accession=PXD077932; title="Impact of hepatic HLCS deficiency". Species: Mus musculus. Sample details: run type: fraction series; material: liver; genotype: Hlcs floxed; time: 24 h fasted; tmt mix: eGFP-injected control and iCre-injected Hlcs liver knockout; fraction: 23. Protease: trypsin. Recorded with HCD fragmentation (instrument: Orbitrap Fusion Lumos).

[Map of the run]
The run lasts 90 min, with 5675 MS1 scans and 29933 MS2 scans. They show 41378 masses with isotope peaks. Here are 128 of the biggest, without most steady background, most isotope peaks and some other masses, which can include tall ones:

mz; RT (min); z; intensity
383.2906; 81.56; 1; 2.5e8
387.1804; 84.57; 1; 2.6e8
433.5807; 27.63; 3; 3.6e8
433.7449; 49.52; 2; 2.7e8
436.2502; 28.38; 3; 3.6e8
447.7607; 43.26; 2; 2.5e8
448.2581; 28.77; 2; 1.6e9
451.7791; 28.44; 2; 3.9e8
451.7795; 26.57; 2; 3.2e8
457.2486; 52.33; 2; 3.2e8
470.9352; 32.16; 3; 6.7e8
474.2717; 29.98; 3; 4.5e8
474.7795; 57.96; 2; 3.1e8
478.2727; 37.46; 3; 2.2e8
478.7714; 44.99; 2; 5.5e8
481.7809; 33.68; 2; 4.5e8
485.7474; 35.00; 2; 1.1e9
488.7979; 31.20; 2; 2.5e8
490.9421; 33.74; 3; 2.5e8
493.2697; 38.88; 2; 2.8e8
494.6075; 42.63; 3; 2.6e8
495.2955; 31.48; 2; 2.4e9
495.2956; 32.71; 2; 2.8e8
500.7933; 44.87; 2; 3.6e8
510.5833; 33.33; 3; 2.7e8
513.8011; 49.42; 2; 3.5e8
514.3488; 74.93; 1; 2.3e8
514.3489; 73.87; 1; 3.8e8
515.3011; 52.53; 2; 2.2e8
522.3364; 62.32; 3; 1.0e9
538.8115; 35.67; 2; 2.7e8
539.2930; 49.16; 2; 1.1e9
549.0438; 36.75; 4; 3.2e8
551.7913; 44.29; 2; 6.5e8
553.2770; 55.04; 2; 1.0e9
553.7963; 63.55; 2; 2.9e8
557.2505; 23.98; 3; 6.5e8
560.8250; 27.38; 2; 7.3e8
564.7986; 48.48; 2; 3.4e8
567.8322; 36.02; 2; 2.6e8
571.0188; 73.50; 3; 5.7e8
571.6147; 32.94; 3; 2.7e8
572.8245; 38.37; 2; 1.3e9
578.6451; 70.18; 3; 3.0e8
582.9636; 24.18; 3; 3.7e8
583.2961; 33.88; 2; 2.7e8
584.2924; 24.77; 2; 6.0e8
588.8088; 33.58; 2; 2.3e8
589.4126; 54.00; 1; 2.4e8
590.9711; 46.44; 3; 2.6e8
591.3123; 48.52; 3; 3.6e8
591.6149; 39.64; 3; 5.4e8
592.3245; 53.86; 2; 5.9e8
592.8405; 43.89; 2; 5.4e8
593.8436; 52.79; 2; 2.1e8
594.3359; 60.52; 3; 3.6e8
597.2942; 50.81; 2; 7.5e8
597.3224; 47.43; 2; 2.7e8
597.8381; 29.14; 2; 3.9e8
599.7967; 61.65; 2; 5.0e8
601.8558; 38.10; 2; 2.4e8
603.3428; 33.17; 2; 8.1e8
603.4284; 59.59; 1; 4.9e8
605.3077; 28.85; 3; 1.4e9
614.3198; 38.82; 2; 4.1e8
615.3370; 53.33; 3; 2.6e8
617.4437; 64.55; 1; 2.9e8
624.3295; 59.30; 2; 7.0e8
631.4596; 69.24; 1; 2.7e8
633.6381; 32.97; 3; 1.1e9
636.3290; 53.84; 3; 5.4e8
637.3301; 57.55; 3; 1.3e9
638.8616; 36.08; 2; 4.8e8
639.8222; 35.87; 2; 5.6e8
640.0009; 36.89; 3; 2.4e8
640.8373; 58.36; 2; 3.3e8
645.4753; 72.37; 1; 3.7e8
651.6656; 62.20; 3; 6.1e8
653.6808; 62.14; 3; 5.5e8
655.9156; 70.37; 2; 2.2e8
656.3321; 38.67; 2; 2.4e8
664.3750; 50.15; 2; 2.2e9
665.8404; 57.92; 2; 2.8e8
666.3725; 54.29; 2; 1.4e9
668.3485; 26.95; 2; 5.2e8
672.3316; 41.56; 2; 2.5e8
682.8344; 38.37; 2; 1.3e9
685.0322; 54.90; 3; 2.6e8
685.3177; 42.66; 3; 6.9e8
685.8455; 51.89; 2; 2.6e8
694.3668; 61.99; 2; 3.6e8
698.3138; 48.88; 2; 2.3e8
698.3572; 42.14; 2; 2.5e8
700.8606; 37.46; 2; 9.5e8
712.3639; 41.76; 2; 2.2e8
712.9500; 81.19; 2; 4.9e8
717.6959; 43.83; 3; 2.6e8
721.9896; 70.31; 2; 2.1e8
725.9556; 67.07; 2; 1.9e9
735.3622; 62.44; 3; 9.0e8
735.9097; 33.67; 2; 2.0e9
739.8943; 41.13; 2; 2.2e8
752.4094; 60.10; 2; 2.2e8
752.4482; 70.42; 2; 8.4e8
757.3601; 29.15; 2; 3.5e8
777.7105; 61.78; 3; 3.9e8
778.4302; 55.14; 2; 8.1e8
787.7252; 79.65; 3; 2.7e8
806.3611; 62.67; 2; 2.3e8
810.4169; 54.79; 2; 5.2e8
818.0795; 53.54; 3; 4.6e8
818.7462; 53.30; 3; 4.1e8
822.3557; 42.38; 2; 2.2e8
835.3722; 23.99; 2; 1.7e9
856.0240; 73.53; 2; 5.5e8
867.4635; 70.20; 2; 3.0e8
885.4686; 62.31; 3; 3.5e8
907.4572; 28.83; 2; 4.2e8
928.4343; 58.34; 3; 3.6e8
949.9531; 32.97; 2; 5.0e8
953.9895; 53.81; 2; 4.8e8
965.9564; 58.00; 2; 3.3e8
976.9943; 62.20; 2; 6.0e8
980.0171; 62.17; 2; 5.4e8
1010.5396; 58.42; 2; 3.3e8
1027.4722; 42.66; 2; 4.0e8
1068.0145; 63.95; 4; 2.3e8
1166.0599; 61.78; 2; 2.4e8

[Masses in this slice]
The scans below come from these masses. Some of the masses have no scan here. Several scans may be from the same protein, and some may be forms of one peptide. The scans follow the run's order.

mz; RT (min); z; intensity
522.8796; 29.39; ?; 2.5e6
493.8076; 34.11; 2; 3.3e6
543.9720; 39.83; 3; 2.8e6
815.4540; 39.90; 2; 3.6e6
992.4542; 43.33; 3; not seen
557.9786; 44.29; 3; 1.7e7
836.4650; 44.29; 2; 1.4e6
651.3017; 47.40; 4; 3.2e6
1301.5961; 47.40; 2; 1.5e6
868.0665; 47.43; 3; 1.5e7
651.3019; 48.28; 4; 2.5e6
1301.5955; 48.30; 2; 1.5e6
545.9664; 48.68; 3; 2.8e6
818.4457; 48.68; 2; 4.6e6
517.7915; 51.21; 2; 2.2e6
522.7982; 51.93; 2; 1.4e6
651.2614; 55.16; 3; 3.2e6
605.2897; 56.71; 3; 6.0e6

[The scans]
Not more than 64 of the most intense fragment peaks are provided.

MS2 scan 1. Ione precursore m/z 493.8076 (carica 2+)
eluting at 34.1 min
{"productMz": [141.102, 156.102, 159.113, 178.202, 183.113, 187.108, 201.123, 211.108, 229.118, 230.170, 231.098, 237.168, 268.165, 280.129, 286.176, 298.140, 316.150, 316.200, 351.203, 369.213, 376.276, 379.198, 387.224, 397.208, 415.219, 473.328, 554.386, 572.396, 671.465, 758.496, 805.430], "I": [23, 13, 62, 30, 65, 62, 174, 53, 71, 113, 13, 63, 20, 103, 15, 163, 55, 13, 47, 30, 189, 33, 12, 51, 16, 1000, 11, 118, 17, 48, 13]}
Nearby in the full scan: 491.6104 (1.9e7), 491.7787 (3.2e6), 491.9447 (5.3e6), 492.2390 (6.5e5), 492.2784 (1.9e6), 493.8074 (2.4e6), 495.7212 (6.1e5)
Interpreted peaks: 376.28 [y1], 473.33 [y2], 572.40 [y3], 671.47 [y4], 758.50 [y5], 229.12 [b2], 316.15 [b3], 415.22 [b4], 554.39 [y3-H2O], 211.11 [b2-H2O], 298.14 [b3-H2O], 397.21 [b4-H2O], 201.12 [a2], 387.22 [a4], 159.11 [int. VS-CO], 187.11 [int. VS], 268.17 [int. VSV-H2O], 286.18 [int. VSV], 230.17 [cleaved tag]
Assignment: EVSVVPK[TMT6plex] [secure]
Source protein: Zinc finger FYVE domain-containing protein 1 (Zfyve1, Q810J8)

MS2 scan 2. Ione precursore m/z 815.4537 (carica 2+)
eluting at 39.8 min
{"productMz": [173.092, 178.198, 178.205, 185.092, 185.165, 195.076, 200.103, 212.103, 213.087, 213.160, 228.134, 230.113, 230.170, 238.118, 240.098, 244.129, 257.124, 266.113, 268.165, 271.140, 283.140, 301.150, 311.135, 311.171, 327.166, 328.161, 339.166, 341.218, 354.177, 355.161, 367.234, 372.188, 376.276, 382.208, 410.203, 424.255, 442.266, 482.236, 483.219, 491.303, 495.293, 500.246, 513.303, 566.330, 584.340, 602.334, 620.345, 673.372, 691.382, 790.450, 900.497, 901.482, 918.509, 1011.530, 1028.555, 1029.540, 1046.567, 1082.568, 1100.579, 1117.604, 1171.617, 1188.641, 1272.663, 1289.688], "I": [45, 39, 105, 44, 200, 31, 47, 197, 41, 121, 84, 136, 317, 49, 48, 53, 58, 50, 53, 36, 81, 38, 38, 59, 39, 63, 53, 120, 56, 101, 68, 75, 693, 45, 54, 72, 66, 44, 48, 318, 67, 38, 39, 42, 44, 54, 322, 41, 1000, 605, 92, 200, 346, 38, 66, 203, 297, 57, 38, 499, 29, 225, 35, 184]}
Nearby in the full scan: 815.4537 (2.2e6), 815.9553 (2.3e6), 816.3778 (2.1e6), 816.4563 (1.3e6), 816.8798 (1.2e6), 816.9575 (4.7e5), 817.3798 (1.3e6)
Interpreted peaks: 376.28 [y1], 491.30 [y2], 620.35 [y3], 691.38 [y4], 790.45 [y5], 918.51 [y6], 1046.57 [y7], 1117.60 [y8], 1188.64 [y9], 1289.69 [y10], 213.16 [b2], 341.22 [b3], 442.27 [b4], 513.30 [b5], 584.34 [b6], 602.33 [y3-H2O], 673.37 [y4-H2O], 900.50 [y6-H2O], 901.48 [y6-NH3], 1028.56 [y7-H2O], 1029.54 [y7-NH3], 1100.58 [y8-NH3], 1171.62 [y9-NH3], 1272.66 [y10-NH3], 424.26 [b4-H2O], 495.29 [b5-H2O], 566.33 [b6-H2O], 185.17 [a2], 173.09 [int. TA], 200.10 [int. AQ], 212.10 [int. QT-H2O], 228.13 [int. VQ], 230.11 [int. QT], 244.13 [int. TAA], 257.12 [int. QQ], 271.14 [int. AAQ], 283.14 [int. QTA-H2O], 301.15 [int. QTA], 328.16 [int. AQQ], 372.19 [int. QTAA], 230.17 [cleaved tag]
Assignment: LVQTAAQQVAEDK[TMT6plex] [secure]
Source protein: Protein Hikeshi (Hikeshi, Q9DD02)

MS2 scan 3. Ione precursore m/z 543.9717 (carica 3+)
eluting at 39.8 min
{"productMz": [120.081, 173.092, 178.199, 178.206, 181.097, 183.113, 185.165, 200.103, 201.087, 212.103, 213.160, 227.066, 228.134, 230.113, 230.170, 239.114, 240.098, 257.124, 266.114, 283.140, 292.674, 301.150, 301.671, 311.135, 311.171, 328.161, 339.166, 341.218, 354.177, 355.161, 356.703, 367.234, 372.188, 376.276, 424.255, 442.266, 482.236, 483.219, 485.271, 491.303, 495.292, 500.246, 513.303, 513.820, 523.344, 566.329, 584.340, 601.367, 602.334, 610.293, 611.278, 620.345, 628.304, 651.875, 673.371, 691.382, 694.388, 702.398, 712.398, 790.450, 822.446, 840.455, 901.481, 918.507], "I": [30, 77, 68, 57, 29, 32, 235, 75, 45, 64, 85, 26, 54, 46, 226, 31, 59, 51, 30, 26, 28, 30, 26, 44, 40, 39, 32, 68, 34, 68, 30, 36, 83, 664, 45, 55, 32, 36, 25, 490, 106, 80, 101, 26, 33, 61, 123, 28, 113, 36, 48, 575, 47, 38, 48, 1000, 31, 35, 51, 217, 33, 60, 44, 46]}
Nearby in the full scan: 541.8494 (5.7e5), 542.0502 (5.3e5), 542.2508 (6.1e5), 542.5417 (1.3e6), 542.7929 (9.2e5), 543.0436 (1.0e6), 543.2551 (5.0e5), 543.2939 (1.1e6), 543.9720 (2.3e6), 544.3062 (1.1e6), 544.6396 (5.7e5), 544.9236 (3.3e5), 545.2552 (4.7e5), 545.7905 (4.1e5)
Same neutral mass as scan 2, in a different charge state and at about the same time. The peaks in common include scan 2's b5, b6, y1, y2, y3, y4, y5 and y6.
Interpreted peaks: 376.28 [y1], 491.30 [y2], 620.35 [y3], 691.38 [y4], 790.45 [y5], 918.51 [y6], 213.16 [b2], 341.22 [b3], 442.27 [b4], 513.30 [b5], 584.34 [b6], 712.40 [b7], 840.46 [b8], 602.33 [y3-H2O], 301.67 [y3-H2O 2+], 673.37 [y4-H2O], 901.48 [y6-NH3], 424.26 [b4-H2O], 495.29 [b5-H2O], 566.33 [b6-H2O], 694.39 [b7-H2O], 822.45 [b8-H2O], 185.17 [a2], 173.09 [int. TA], 200.10 [int. AQ], 201.09 [int. AE], 212.10 [int. QT-H2O], 228.13 [int. VQ], 230.11 [int. QT], 257.12 [int. QQ], 283.14 [int. QTA-H2O], 301.15 [int. QTA], 328.16 [int. AQQ], 372.19 [int. QTAA], 230.17 [cleaved tag]
Assignment: LVQTAAQQVAEDK[TMT6plex] [secure]
Source protein: Protein Hikeshi (Hikeshi, Q9DD02)

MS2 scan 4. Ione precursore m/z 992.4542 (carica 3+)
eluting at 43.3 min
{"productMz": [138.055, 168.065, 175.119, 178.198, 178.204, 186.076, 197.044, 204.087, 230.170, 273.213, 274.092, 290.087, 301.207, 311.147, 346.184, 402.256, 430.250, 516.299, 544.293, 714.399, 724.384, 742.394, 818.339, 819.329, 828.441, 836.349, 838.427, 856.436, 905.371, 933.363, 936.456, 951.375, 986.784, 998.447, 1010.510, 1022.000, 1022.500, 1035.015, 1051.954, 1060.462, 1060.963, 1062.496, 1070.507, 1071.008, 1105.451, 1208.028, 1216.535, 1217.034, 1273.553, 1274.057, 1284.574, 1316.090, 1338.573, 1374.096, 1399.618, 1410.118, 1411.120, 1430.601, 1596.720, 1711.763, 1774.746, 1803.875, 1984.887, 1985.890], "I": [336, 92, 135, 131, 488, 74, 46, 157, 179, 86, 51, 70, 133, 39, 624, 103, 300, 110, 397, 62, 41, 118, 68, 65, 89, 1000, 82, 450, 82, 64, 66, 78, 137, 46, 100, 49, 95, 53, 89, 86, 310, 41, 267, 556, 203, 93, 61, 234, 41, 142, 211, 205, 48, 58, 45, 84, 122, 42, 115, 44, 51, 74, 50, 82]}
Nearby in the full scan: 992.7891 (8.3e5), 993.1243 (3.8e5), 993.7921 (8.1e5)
Interpreted peaks: 175.12 [y1], 346.18 [y3], 836.35 [y9], 951.38 [y10], 1105.45 [y12], 1060.46 [y22 2+], 1216.54 [y25 2+], 1273.55 [y26 2+], 301.21 [b1], 430.25 [b2], 544.29 [b3], 742.39 [b5], 856.44 [b6], 1010.51 [b8], 1070.51 [b19 2+], 818.34 [y9-H2O], 819.33 [y9-NH3], 933.36 [y10-H2O], 1430.60 [y14-NH3], 1051.95 [y22-NH3 2+], 1208.03 [y25-NH3 2+], 724.38 [b5-H2O], 838.43 [b6-H2O], 936.46 [b7-NH3], 273.21 [a1], 402.26 [a2], 516.30 [a3], 714.40 [a5], 828.44 [a6], 986.78 [parent-NH3 3+], 230.17 [cleaved tag], 1071.01 [b19 2+ isotope]
Assignment: [TMT6plex]-AENPTNPGPGGSGYWRPGN[Deamidated]SGSGSDGNR [probable]
Source protein: Fibrinogen alpha chain (Fga, E9PV24)

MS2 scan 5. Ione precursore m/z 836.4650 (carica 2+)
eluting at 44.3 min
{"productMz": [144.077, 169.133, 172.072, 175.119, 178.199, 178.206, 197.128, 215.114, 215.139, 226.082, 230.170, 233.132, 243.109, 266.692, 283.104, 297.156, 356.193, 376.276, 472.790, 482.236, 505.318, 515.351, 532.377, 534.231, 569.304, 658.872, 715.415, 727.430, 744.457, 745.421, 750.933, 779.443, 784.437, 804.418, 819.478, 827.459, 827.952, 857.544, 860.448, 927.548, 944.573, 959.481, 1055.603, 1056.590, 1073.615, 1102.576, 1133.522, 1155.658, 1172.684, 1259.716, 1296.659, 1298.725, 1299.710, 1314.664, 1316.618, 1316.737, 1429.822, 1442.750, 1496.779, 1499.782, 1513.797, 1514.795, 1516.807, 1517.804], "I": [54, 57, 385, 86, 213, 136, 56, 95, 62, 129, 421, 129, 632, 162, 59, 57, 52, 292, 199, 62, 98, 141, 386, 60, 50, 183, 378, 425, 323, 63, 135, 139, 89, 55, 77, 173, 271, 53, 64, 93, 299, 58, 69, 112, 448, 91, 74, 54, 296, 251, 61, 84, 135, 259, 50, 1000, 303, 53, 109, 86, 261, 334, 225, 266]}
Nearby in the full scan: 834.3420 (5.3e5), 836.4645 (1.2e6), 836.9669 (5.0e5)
Interpreted peaks: 376.28 [y1], 532.38 [y2], 744.46 [y4], 857.54 [y5], 944.57 [y6], 1073.62 [y7], 1172.68 [y8], 1259.72 [y9], 1316.74 [y10], 658.87 [y10 2+], 1429.82 [y11], 715.42 [y11 2+], 750.93 [y12 2+], 779.44 [y13 2+], 172.07 [b2], 243.11 [b3], 356.19 [b4], 1296.66 [b13], 515.35 [y2-NH3], 727.43 [y4-NH3], 927.55 [y6-NH3], 1055.60 [y7-H2O], 1056.59 [y7-NH3], 1155.66 [y8-NH3], 1298.73 [y10-H2O], 1299.71 [y10-NH3], 226.08 [b3-NH3], 482.24 [b6-H2O], 144.08 [a2], 215.11 [a3], 827.46 [parent-H2O 2+], 827.95 [parent-NH3 2+], 230.17 [cleaved tag]
Assignment: NGALGSVESLPDRK[TMT6plex] [secure]
Source protein: Selenocysteine lyase (Scly, Q9JLI6)

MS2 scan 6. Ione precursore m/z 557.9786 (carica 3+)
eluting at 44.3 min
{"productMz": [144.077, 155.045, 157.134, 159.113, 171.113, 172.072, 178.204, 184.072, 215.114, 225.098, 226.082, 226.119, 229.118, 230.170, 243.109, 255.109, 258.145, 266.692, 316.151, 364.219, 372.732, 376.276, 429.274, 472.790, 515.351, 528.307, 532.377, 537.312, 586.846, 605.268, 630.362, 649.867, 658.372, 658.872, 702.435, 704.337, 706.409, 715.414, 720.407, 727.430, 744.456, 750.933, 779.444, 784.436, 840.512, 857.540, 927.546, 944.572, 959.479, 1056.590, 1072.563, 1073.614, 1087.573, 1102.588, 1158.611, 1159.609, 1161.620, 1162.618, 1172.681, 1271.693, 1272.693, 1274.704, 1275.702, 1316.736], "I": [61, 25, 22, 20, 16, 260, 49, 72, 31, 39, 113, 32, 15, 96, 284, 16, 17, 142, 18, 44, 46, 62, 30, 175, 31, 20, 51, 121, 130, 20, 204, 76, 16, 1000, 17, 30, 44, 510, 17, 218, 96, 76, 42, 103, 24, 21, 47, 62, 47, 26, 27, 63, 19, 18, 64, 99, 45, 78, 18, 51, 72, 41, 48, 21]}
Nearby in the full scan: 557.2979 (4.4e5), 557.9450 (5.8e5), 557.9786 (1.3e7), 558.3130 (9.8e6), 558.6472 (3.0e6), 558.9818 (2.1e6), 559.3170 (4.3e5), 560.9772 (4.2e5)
Same neutral mass as scan 5, in a different charge state and at about the same time. Shared peaks include that scan's y6, y7, y8, y10, y10 2+, y11 2+, y12 2+ and y13 2+.
Interpreted peaks: 376.28 [y1], 532.38 [y2], 266.69 [y2 2+], 744.46 [y4], 372.73 [y4 2+], 857.54 [y5], 429.27 [y5 2+], 944.57 [y6], 472.79 [y6 2+], 1073.61 [y7], 537.31 [y7 2+], 1172.68 [y8], 586.85 [y8 2+], 630.36 [y9 2+], 1316.74 [y10], 658.87 [y10 2+], 715.41 [y11 2+], 750.93 [y12 2+], 779.44 [y13 2+], 172.07 [b2], 243.11 [b3], 515.35 [y2-NH3], 727.43 [y4-NH3], 364.22 [y4-NH3 2+], 840.51 [y5-NH3], 927.55 [y6-NH3], 1056.59 [y7-NH3], 528.31 [y7-H2O 2+], 649.87 [y10-H2O 2+], 706.41 [y11-H2O 2+], 155.05 [b2-NH3], 225.10 [b3-H2O], 226.08 [b3-NH3], 144.08 [a2], 215.11 [a3], 171.11 [int. LG], 229.12 [int. VE], 258.15 [int. LGS], 316.15 [int. SVE], 230.17 [cleaved tag]
Assignment: NGALGSVESLPDRK[TMT6plex] [secure]
Source protein: Selenocysteine lyase (Scly, Q9JLI6)

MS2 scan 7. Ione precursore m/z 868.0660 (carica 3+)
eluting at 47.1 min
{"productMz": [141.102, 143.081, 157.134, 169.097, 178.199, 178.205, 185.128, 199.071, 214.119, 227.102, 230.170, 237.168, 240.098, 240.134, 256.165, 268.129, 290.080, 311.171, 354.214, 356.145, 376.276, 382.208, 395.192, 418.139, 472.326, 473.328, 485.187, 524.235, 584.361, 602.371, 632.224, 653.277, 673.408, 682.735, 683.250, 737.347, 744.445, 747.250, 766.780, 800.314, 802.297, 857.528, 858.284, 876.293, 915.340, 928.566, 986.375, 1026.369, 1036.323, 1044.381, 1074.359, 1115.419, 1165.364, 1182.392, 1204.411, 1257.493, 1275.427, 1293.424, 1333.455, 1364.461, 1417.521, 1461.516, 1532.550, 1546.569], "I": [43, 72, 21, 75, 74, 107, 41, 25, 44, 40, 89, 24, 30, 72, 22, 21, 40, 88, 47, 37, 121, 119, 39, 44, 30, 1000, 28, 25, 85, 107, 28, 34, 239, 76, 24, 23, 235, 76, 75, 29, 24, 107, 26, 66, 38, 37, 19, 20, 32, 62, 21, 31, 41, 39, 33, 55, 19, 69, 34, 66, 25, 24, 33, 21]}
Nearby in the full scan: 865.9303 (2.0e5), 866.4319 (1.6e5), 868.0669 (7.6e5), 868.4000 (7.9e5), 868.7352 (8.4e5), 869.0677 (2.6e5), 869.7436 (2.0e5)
Interpreted peaks: 376.28 [y1], 473.33 [y2], 237.17 [y2 2+], 602.37 [y3], 673.41 [y4], 744.45 [y5], 857.53 [y6], 928.57 [y7], 143.08 [b2], 214.12 [b3], 311.17 [b4], 382.21 [b5], 737.35 [b8], 1257.49 [b12], 1417.52 [b13], 1546.57 [b14], 584.36 [y3-H2O], 354.21 [a5], 141.10 [int. AP-CO], 157.13 [int. AL-CO], 169.10 [int. AP], 185.13 [int. AL], 227.10 [int. PE], 240.13 [int. AAP], 256.17 [int. ALA], 290.08 [int. EC[Carbamidomethyl]], 356.15 [int. PEE], 395.19 [int. PAPE], 418.14 [int. C[Carbamidomethyl]EQ], 485.19 [int. PEEE], 524.24 [int. PAPEE], 632.22 [int. PEEEM[Oxidation]], 653.28 [int. PAPEEE], 747.25 [int. PEEEM[Oxidation]D], 230.17 [cleaved tag]
Assignment: AAAPAPEEEM[Oxidation]DEC[Carbamidomethyl]EQALAAEPK[TMT6plex] [secure]
Source protein: Elongation factor 1-gamma (Eef1g, Q9D8N0)

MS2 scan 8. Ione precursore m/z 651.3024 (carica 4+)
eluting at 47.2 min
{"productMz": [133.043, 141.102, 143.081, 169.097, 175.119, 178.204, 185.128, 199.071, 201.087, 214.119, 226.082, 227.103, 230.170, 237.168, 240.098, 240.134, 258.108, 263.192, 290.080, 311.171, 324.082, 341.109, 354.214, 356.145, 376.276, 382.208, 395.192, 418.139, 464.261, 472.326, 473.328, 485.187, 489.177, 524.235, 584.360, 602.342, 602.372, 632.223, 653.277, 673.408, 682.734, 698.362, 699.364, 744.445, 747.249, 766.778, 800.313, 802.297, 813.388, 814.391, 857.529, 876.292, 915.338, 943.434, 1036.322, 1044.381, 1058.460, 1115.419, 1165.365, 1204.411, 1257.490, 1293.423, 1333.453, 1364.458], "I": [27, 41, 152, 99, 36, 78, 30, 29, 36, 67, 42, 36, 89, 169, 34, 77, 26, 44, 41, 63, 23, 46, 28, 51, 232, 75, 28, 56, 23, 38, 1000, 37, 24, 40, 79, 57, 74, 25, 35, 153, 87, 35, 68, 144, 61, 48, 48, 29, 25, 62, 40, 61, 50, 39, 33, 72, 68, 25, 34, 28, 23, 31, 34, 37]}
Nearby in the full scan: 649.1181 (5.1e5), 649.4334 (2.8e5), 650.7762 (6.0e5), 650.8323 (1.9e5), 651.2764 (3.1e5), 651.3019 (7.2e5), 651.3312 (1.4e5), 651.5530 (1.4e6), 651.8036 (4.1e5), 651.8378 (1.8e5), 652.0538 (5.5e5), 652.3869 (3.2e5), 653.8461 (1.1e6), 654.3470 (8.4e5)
Same neutral mass as scan 7, in a different charge state and at about the same time. Recurring here: that scan's b12, y1, y2, y2 2+, y3, y4, y5 and y6.
Interpreted peaks: 376.28 [y1], 473.33 [y2], 237.17 [y2 2+], 602.37 [y3], 673.41 [y4], 744.45 [y5], 857.53 [y6], 143.08 [b2], 214.12 [b3], 311.17 [b4], 382.21 [b5], 1257.49 [b12], 584.36 [y3-H2O], 354.21 [a5], 141.10 [int. AP-CO], 169.10 [int. AP], 185.13 [int. AL], 201.09 [int. AE], 227.10 [int. PE], 240.10 [int. EQ-H2O], 240.13 [int. AAP], 258.11 [int. EQ], 290.08 [int. EC[Carbamidomethyl]], 356.15 [int. PEE], 395.19 [int. PAPE], 418.14 [int. C[Carbamidomethyl]EQ], 485.19 [int. PEEE], 489.18 [int. C[Carbamidomethyl]EQA], 524.24 [int. PAPEE], 632.22 [int. PEEEM[Oxidation]], 653.28 [int. PAPEEE], 747.25 [int. PEEEM[Oxidation]D], 133.04 [immonium C(cam)], 230.17 [cleaved tag]
Assignment: AAAPAPEEEM[Oxidation]DEC[Carbamidomethyl]EQALAAEPK[TMT6plex] [secure]
Source protein: Elongation factor 1-gamma (Eef1g, Q9D8N0)

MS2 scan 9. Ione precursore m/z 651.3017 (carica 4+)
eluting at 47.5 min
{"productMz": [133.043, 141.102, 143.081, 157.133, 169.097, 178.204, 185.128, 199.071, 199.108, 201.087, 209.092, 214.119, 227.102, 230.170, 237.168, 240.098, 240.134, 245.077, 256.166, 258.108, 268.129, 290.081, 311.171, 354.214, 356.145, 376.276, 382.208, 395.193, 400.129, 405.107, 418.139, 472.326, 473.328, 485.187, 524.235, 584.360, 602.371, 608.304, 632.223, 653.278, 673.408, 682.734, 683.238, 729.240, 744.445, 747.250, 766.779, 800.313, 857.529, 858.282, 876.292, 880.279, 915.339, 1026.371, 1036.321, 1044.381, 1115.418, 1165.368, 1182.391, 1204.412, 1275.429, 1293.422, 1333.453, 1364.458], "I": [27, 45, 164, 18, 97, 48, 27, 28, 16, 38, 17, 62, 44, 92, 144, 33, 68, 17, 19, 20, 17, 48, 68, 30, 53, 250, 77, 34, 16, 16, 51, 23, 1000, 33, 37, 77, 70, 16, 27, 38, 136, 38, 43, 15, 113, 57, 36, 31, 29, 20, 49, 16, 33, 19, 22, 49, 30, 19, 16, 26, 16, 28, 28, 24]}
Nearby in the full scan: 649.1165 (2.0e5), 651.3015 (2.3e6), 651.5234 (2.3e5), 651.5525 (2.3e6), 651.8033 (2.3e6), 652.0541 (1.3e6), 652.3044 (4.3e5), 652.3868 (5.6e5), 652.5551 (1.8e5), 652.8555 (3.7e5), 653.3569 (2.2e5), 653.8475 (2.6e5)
Same neutral mass as scan 7, at another charge and at about the same time. Recurring here: scan 7's b5, y1, y2, y2 2+, y3, y4, y5 and y6.
Interpreted peaks: 376.28 [y1], 473.33 [y2], 237.17 [y2 2+], 602.37 [y3], 673.41 [y4], 744.45 [y5], 857.53 [y6], 143.08 [b2], 214.12 [b3], 311.17 [b4], 382.21 [b5], 608.30 [b7], 584.36 [y3-H2O], 354.21 [a5], 141.10 [int. AP-CO], 157.13 [int. AL-CO], 169.10 [int. AP], 185.13 [int. AL], 199.11 [int. PE-CO], 201.09 [int. AE], 209.09 [int. PE-H2O], 227.10 [int. PE], 240.10 [int. EQ-H2O], 240.13 [int. AAP], 245.08 [int. DE], 256.17 [int. ALA], 258.11 [int. EQ], 290.08 [int. EC[Carbamidomethyl]], 356.15 [int. PEE], 395.19 [int. PAPE], 400.13 [int. C[Carbamidomethyl]EQ-H2O], 405.11 [int. DEC[Carbamidomethyl]], 418.14 [int. C[Carbamidomethyl]EQ], 485.19 [int. PEEE], 524.24 [int. PAPEE], 632.22 [int. PEEEM[Oxidation]], 653.28 [int. PAPEEE], 747.25 [int. PEEEM[Oxidation]D], 133.04 [immonium C(cam)], 230.17 [cleaved tag]
Assignment: AAAPAPEEEM[Oxidation]DEC[Carbamidomethyl]EQALAAEPK[TMT6plex] [secure]
Source protein: Elongation factor 1-gamma (Eef1g, Q9D8N0)

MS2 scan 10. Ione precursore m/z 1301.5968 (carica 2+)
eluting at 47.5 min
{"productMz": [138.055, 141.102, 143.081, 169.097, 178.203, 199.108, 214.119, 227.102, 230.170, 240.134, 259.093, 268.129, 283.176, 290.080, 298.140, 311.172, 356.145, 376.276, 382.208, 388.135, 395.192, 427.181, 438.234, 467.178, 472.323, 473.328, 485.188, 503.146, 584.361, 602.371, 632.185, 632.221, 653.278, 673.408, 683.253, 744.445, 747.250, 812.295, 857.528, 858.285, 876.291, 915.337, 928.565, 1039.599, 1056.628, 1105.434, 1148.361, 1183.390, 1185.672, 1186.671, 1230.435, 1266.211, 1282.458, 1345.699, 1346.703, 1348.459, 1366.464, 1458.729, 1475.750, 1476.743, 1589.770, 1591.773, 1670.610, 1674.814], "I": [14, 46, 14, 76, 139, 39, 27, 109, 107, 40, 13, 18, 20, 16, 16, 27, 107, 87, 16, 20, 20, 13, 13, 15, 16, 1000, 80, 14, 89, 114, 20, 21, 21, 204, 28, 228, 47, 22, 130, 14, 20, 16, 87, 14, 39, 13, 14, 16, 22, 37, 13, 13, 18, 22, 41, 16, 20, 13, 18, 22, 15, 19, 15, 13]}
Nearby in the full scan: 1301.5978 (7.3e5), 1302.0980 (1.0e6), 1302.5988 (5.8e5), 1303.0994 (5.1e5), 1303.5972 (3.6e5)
The same neutral mass as scan 9, at another charge and at about the same time. The peaks in common include that scan's b4, b5, y1, y2, y3, y4, y5 and y6.
Interpreted peaks: 376.28 [y1], 473.33 [y2], 602.37 [y3], 673.41 [y4], 744.45 [y5], 857.53 [y6], 928.57 [y7], 1056.63 [y8], 1185.67 [y9], 1345.70 [y10], 1589.77 [y12], 143.08 [b2], 214.12 [b3], 311.17 [b4], 382.21 [b5], 584.36 [y3-H2O], 1039.60 [y8-NH3], 283.18 [a4], 141.10 [int. AP-CO], 169.10 [int. AP], 199.11 [int. PE-CO], 227.10 [int. PE], 240.13 [int. AAP], 259.09 [int. EE], 290.08 [int. EC[Carbamidomethyl]], 298.14 [int. APE], 356.15 [int. PEE], 388.14 [int. EEE], 395.19 [int. PAPE], 427.18 [int. APEE], 485.19 [int. PEEE], 632.22 [int. PEEEM[Oxidation]], 653.28 [int. PAPEEE], 747.25 [int. PEEEM[Oxidation]D], 230.17 [cleaved tag]
Assignment: AAAPAPEEEM[Oxidation]DEC[Carbamidomethyl]EQALAAEPK[TMT6plex] [secure]
Source protein: Elongation factor 1-gamma (Eef1g, Q9D8N0)

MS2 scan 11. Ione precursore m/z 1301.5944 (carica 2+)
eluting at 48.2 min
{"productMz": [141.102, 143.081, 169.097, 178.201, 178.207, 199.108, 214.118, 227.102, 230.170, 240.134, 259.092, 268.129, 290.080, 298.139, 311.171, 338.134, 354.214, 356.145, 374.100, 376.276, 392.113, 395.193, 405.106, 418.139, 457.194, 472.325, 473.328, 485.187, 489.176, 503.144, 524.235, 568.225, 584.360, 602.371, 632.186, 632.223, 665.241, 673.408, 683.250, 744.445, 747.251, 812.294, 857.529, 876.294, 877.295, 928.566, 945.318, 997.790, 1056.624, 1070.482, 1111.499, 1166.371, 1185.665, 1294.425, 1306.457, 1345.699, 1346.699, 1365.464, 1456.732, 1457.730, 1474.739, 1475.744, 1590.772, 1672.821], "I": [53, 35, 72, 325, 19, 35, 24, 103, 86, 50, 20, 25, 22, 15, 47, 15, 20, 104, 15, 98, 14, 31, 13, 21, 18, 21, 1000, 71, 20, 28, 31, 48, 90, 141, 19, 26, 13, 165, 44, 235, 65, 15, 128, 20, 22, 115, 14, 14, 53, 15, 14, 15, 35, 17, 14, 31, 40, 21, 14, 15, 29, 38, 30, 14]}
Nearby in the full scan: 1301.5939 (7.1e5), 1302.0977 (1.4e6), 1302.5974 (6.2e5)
The same neutral mass as scan 7, at another charge. The peaks in common include that scan's b4, y1, y2, y3, y4, y5, y6 and y7.
Interpreted peaks: 376.28 [y1], 473.33 [y2], 602.37 [y3], 673.41 [y4], 744.45 [y5], 857.53 [y6], 928.57 [y7], 1056.62 [y8], 1185.67 [y9], 1345.70 [y10], 1474.74 [y11], 143.08 [b2], 214.12 [b3], 311.17 [b4], 584.36 [y3-H2O], 1456.73 [y11-H2O], 141.10 [int. AP-CO], 169.10 [int. AP], 199.11 [int. PE-CO], 227.10 [int. PE], 240.13 [int. AAP], 259.09 [int. EE], 290.08 [int. EC[Carbamidomethyl]], 298.14 [int. APE], 338.13 [int. PEE-H2O], 356.15 [int. PEE], 374.10 [int. EM[Oxidation]D-H2O], 392.11 [int. EM[Oxidation]D], 395.19 [int. PAPE], 405.11 [int. DEC[Carbamidomethyl]], 418.14 [int. C[Carbamidomethyl]EQ], 485.19 [int. PEEE], 489.18 [int. C[Carbamidomethyl]EQA], 524.24 [int. PAPEE], 632.22 [int. PEEEM[Oxidation]], 747.25 [int. PEEEM[Oxidation]D], 230.17 [cleaved tag], 1346.70 [y10 isotope], 1457.73 [y11-H2O isotope], 1475.74 [y11 isotope]
Assignment: AAAPAPEEEM[Oxidation]DEC[Carbamidomethyl]EQALAAEPK[TMT6plex] [probable]
Source protein: Elongation factor 1-gamma (Eef1g, Q9D8N0)

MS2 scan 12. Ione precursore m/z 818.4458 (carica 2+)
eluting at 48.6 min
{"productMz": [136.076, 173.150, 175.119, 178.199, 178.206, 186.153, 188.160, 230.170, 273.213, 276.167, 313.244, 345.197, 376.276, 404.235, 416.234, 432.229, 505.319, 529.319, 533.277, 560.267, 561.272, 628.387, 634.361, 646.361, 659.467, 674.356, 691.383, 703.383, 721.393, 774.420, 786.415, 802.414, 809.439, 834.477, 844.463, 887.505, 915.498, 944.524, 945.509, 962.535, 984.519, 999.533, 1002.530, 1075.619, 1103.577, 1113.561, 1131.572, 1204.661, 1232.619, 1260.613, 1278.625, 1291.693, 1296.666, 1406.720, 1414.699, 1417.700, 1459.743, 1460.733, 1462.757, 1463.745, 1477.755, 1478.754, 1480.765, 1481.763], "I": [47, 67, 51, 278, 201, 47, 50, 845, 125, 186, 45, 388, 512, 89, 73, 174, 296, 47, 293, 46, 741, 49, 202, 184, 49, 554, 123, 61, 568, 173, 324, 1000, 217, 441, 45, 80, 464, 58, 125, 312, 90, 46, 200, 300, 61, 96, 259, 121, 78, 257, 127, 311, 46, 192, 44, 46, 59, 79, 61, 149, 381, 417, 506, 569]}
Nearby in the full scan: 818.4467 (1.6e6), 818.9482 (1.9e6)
Interpreted peaks: 376.28 [y1], 505.32 [y2], 634.36 [y3], 721.39 [y4], 834.48 [y5], 962.54 [y6], 1075.62 [y7], 1204.66 [y8], 1291.69 [y9], 345.20 [b1], 432.23 [b2], 561.27 [b3], 674.36 [b4], 802.41 [b5], 915.50 [b6], 1002.53 [b7], 1131.57 [b8], 1260.61 [b9], 703.38 [y4-H2O], 944.52 [y6-H2O], 945.51 [y6-NH3], 984.52 [b7-H2O], 1113.56 [b8-H2O], 404.24 [a2], 533.28 [a3], 646.36 [a4], 774.42 [a5], 887.51 [a6], 1103.58 [a8], 1232.62 [a9], 809.44 [parent-H2O 2+], 230.17 [cleaved tag]
Assignment: [TMT6plex]-DSELQLSEEK[TMT6plex] [secure]
Source protein: Serine/threonine-protein phosphatase 4 regulatory subunit 2 (Ppp4r2, Q0VGB7)

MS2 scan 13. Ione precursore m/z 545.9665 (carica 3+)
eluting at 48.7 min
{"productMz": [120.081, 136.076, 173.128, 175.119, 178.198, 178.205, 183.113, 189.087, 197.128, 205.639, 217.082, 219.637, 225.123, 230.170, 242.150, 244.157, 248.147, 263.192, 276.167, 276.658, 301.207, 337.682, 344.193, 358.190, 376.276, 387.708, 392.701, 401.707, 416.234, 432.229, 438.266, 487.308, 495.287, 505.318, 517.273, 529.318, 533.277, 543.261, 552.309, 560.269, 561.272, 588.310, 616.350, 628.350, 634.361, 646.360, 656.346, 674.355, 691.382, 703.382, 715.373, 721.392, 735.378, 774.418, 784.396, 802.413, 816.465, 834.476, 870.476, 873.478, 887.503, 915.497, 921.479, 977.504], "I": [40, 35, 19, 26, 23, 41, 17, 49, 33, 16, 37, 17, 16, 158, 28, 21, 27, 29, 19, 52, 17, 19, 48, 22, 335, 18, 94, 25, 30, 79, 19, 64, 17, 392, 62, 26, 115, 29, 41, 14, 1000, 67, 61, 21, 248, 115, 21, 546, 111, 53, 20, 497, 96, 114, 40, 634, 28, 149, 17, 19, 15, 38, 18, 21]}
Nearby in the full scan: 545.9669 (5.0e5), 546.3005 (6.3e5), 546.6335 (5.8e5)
The same neutral mass as scan 12, in a different charge state and at about the same time. Shared peaks include scan 12's b4, b5, b6, y1, y2, y3, y4 and y5.
Interpreted peaks: 376.28 [y1], 505.32 [y2], 634.36 [y3], 721.39 [y4], 834.48 [y5], 432.23 [b2], 561.27 [b3], 674.36 [b4], 802.41 [b5], 915.50 [b6], 487.31 [y2-H2O], 244.16 [y2-H2O 2+], 616.35 [y3-H2O], 703.38 [y4-H2O], 816.47 [y5-H2O], 543.26 [b3-H2O], 656.35 [b4-H2O], 533.28 [a3], 646.36 [a4], 774.42 [a5], 887.50 [a6], 189.09 [int. SE-CO], 217.08 [int. SE], 242.15 [int. LQ], 230.17 [cleaved tag]
Assignment: [TMT6plex]-DSELQLSEEK[TMT6plex] [secure]
Source protein: Serine/threonine-protein phosphatase 4 regulatory subunit 2 (Ppp4r2, Q0VGB7)

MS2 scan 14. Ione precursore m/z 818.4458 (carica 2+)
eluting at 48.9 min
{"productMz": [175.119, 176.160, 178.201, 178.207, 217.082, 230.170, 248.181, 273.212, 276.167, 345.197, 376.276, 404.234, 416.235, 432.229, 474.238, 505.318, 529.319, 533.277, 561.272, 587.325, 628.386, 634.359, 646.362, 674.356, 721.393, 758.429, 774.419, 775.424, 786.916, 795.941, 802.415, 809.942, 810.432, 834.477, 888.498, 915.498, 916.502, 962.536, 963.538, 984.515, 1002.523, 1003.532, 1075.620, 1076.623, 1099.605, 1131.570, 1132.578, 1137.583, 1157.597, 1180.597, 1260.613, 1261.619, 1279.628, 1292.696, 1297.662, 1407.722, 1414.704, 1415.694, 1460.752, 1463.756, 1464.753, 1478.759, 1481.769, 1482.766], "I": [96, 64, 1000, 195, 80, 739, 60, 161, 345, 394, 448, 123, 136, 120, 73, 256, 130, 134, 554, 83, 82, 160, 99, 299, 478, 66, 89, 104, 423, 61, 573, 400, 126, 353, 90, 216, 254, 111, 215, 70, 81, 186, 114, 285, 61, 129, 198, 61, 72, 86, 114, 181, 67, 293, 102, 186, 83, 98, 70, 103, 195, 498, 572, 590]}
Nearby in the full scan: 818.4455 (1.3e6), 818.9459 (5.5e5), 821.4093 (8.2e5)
The same precursor as scan 12 and at about the same time. The peaks in common include scan 12's b9, y1, y2, y3, y4, y5, y6 and y7.
Interpreted peaks: 376.28 [y1], 505.32 [y2], 634.36 [y3], 721.39 [y4], 834.48 [y5], 962.54 [y6], 1075.62 [y7], 345.20 [b1], 432.23 [b2], 561.27 [b3], 674.36 [b4], 802.42 [b5], 915.50 [b6], 1002.52 [b7], 1131.57 [b8], 1260.61 [b9], 984.52 [b7-H2O], 404.23 [a2], 533.28 [a3], 646.36 [a4], 774.42 [a5], 230.17 [cleaved tag]
Assignment: [TMT6plex]-DSELQLSEEK[TMT6plex] [secure]
Source protein: Serine/threonine-protein phosphatase 4 regulatory subunit 2 (Ppp4r2, Q0VGB7)

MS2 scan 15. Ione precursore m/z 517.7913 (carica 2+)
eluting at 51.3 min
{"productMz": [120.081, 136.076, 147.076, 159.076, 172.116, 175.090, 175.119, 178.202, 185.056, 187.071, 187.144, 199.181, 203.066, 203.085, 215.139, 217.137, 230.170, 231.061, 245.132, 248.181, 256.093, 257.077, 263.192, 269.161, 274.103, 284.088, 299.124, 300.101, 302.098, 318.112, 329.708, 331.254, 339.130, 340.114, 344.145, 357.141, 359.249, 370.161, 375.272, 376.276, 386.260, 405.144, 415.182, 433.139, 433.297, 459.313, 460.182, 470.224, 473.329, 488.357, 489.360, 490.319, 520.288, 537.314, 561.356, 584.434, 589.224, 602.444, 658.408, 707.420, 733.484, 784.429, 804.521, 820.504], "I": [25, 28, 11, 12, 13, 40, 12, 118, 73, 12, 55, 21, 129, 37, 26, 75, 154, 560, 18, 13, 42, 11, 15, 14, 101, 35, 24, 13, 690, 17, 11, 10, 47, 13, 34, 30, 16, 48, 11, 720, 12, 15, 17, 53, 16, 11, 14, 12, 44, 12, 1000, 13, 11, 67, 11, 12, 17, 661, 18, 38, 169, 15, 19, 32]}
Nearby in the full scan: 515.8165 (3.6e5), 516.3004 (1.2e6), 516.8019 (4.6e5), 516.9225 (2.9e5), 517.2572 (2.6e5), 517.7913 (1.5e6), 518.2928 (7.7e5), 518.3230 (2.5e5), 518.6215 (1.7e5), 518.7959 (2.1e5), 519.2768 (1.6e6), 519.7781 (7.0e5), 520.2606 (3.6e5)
Interpreted peaks: 376.28 [y1], 489.36 [y2], 602.44 [y3], 733.48 [y4], 804.52 [y5], 231.06 [b2], 302.10 [b3], 433.14 [b4], 359.25 [y1-NH3], 584.43 [y3-H2O], 284.09 [b3-H2O], 203.07 [a2], 274.10 [a3], 405.14 [a4], 159.08 [int. DA-CO], 175.09 [int. AM-CO], 187.07 [int. DA], 203.09 [int. AM], 217.14 [int. ML-CO], 245.13 [int. ML], 318.11 [int. DAM], 230.17 [cleaved tag]
Assignment: DDAMLLK[TMT6plex] [probable]
Source protein: 60 kDa heat shock protein, mitochondrial (Hspd1, P63038) (or a close relative)

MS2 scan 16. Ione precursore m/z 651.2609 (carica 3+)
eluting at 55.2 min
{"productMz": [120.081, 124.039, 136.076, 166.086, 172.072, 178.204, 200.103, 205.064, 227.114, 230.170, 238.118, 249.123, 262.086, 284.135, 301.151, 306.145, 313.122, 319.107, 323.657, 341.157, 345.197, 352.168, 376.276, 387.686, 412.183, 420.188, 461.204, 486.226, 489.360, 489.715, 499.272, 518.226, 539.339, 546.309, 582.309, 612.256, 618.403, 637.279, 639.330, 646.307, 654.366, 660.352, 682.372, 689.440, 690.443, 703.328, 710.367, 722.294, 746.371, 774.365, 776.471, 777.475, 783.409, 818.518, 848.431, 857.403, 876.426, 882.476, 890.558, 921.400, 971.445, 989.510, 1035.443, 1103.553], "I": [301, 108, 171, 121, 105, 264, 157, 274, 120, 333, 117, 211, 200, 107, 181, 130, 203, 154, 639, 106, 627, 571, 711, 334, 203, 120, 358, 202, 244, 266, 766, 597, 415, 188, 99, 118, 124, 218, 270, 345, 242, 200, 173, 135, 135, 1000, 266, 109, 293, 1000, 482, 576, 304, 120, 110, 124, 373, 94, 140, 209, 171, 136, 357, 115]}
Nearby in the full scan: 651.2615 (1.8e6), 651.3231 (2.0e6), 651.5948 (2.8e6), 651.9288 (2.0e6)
Interpreted peaks: 166.09 [y1], 313.12 [y2], 345.20 [b1], 499.27 [b3], 921.40 [b7], 1035.44 [b9], 249.12 [y2-CH4SO], 306.15 [y3-CH4SO], 420.19 [y5-CH4SO], 722.29 [y9-CH4SO], 120.08 [immonium F], 230.17 [cleaved tag]
Assignment: [TMT6plex]-DPGMGAM[Dioxidation]GGMGGGMGGGM[Oxidation]F [outside chance]; [TMT6plex]-DPGM[Dioxidation]GAMGGMGGGMGGGM[Oxidation]F [outside chance]
Source protein: 60 kDa heat shock protein, mitochondrial (Hspd1, P63038), if the peptide is right

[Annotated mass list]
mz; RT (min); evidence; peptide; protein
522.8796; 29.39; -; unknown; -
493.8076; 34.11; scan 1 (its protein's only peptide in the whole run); EVSVVPK[TMT6plex]; Zfyve1 (rests on one peptide)
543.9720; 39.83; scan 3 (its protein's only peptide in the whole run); LVQTAAQQVAEDK[TMT6plex]; Hikeshi (rests on one peptide)
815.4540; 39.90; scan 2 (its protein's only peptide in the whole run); LVQTAAQQVAEDK[TMT6plex]; Hikeshi (rests on one peptide)
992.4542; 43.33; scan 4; [TMT6plex]-AENPTNPGPGGSGYWRPGN[Deamidated]SGSGSDGNR; Fga
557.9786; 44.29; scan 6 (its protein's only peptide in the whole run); NGALGSVESLPDRK[TMT6plex]; Scly (rests on one peptide)
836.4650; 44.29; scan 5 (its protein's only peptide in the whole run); NGALGSVESLPDRK[TMT6plex]; Scly (rests on one peptide)
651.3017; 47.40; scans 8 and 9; AAAPAPEEEM[Oxidation]DEC[Carbamidomethyl]EQALAAEPK[TMT6plex]; Eef1g
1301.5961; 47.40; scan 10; AAAPAPEEEM[Oxidation]DEC[Carbamidomethyl]EQALAAEPK[TMT6plex]; Eef1g
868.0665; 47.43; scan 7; AAAPAPEEEM[Oxidation]DEC[Carbamidomethyl]EQALAAEPK[TMT6plex]; Eef1g
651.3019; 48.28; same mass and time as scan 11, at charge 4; AAAPAPEEEM[Oxidation]DEC[Carbamidomethyl]EQALAAEPK[TMT6plex]; Eef1g
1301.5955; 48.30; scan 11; AAAPAPEEEM[Oxidation]DEC[Carbamidomethyl]EQALAAEPK[TMT6plex]; Eef1g
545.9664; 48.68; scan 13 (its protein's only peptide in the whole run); [TMT6plex]-DSELQLSEEK[TMT6plex]; Ppp4r2 (rests on one peptide)
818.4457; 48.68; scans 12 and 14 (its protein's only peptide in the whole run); [TMT6plex]-DSELQLSEEK[TMT6plex]; Ppp4r2 (rests on one peptide)
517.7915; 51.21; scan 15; DDAMLLK[TMT6plex]; Hspd1 (or a close relative)
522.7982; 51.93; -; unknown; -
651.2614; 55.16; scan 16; [TMT6plex]-DPGMGAM[Dioxidation]GGMGGGMGGGM[Oxidation]F (only a guess); Hspd1, if the peptide is right
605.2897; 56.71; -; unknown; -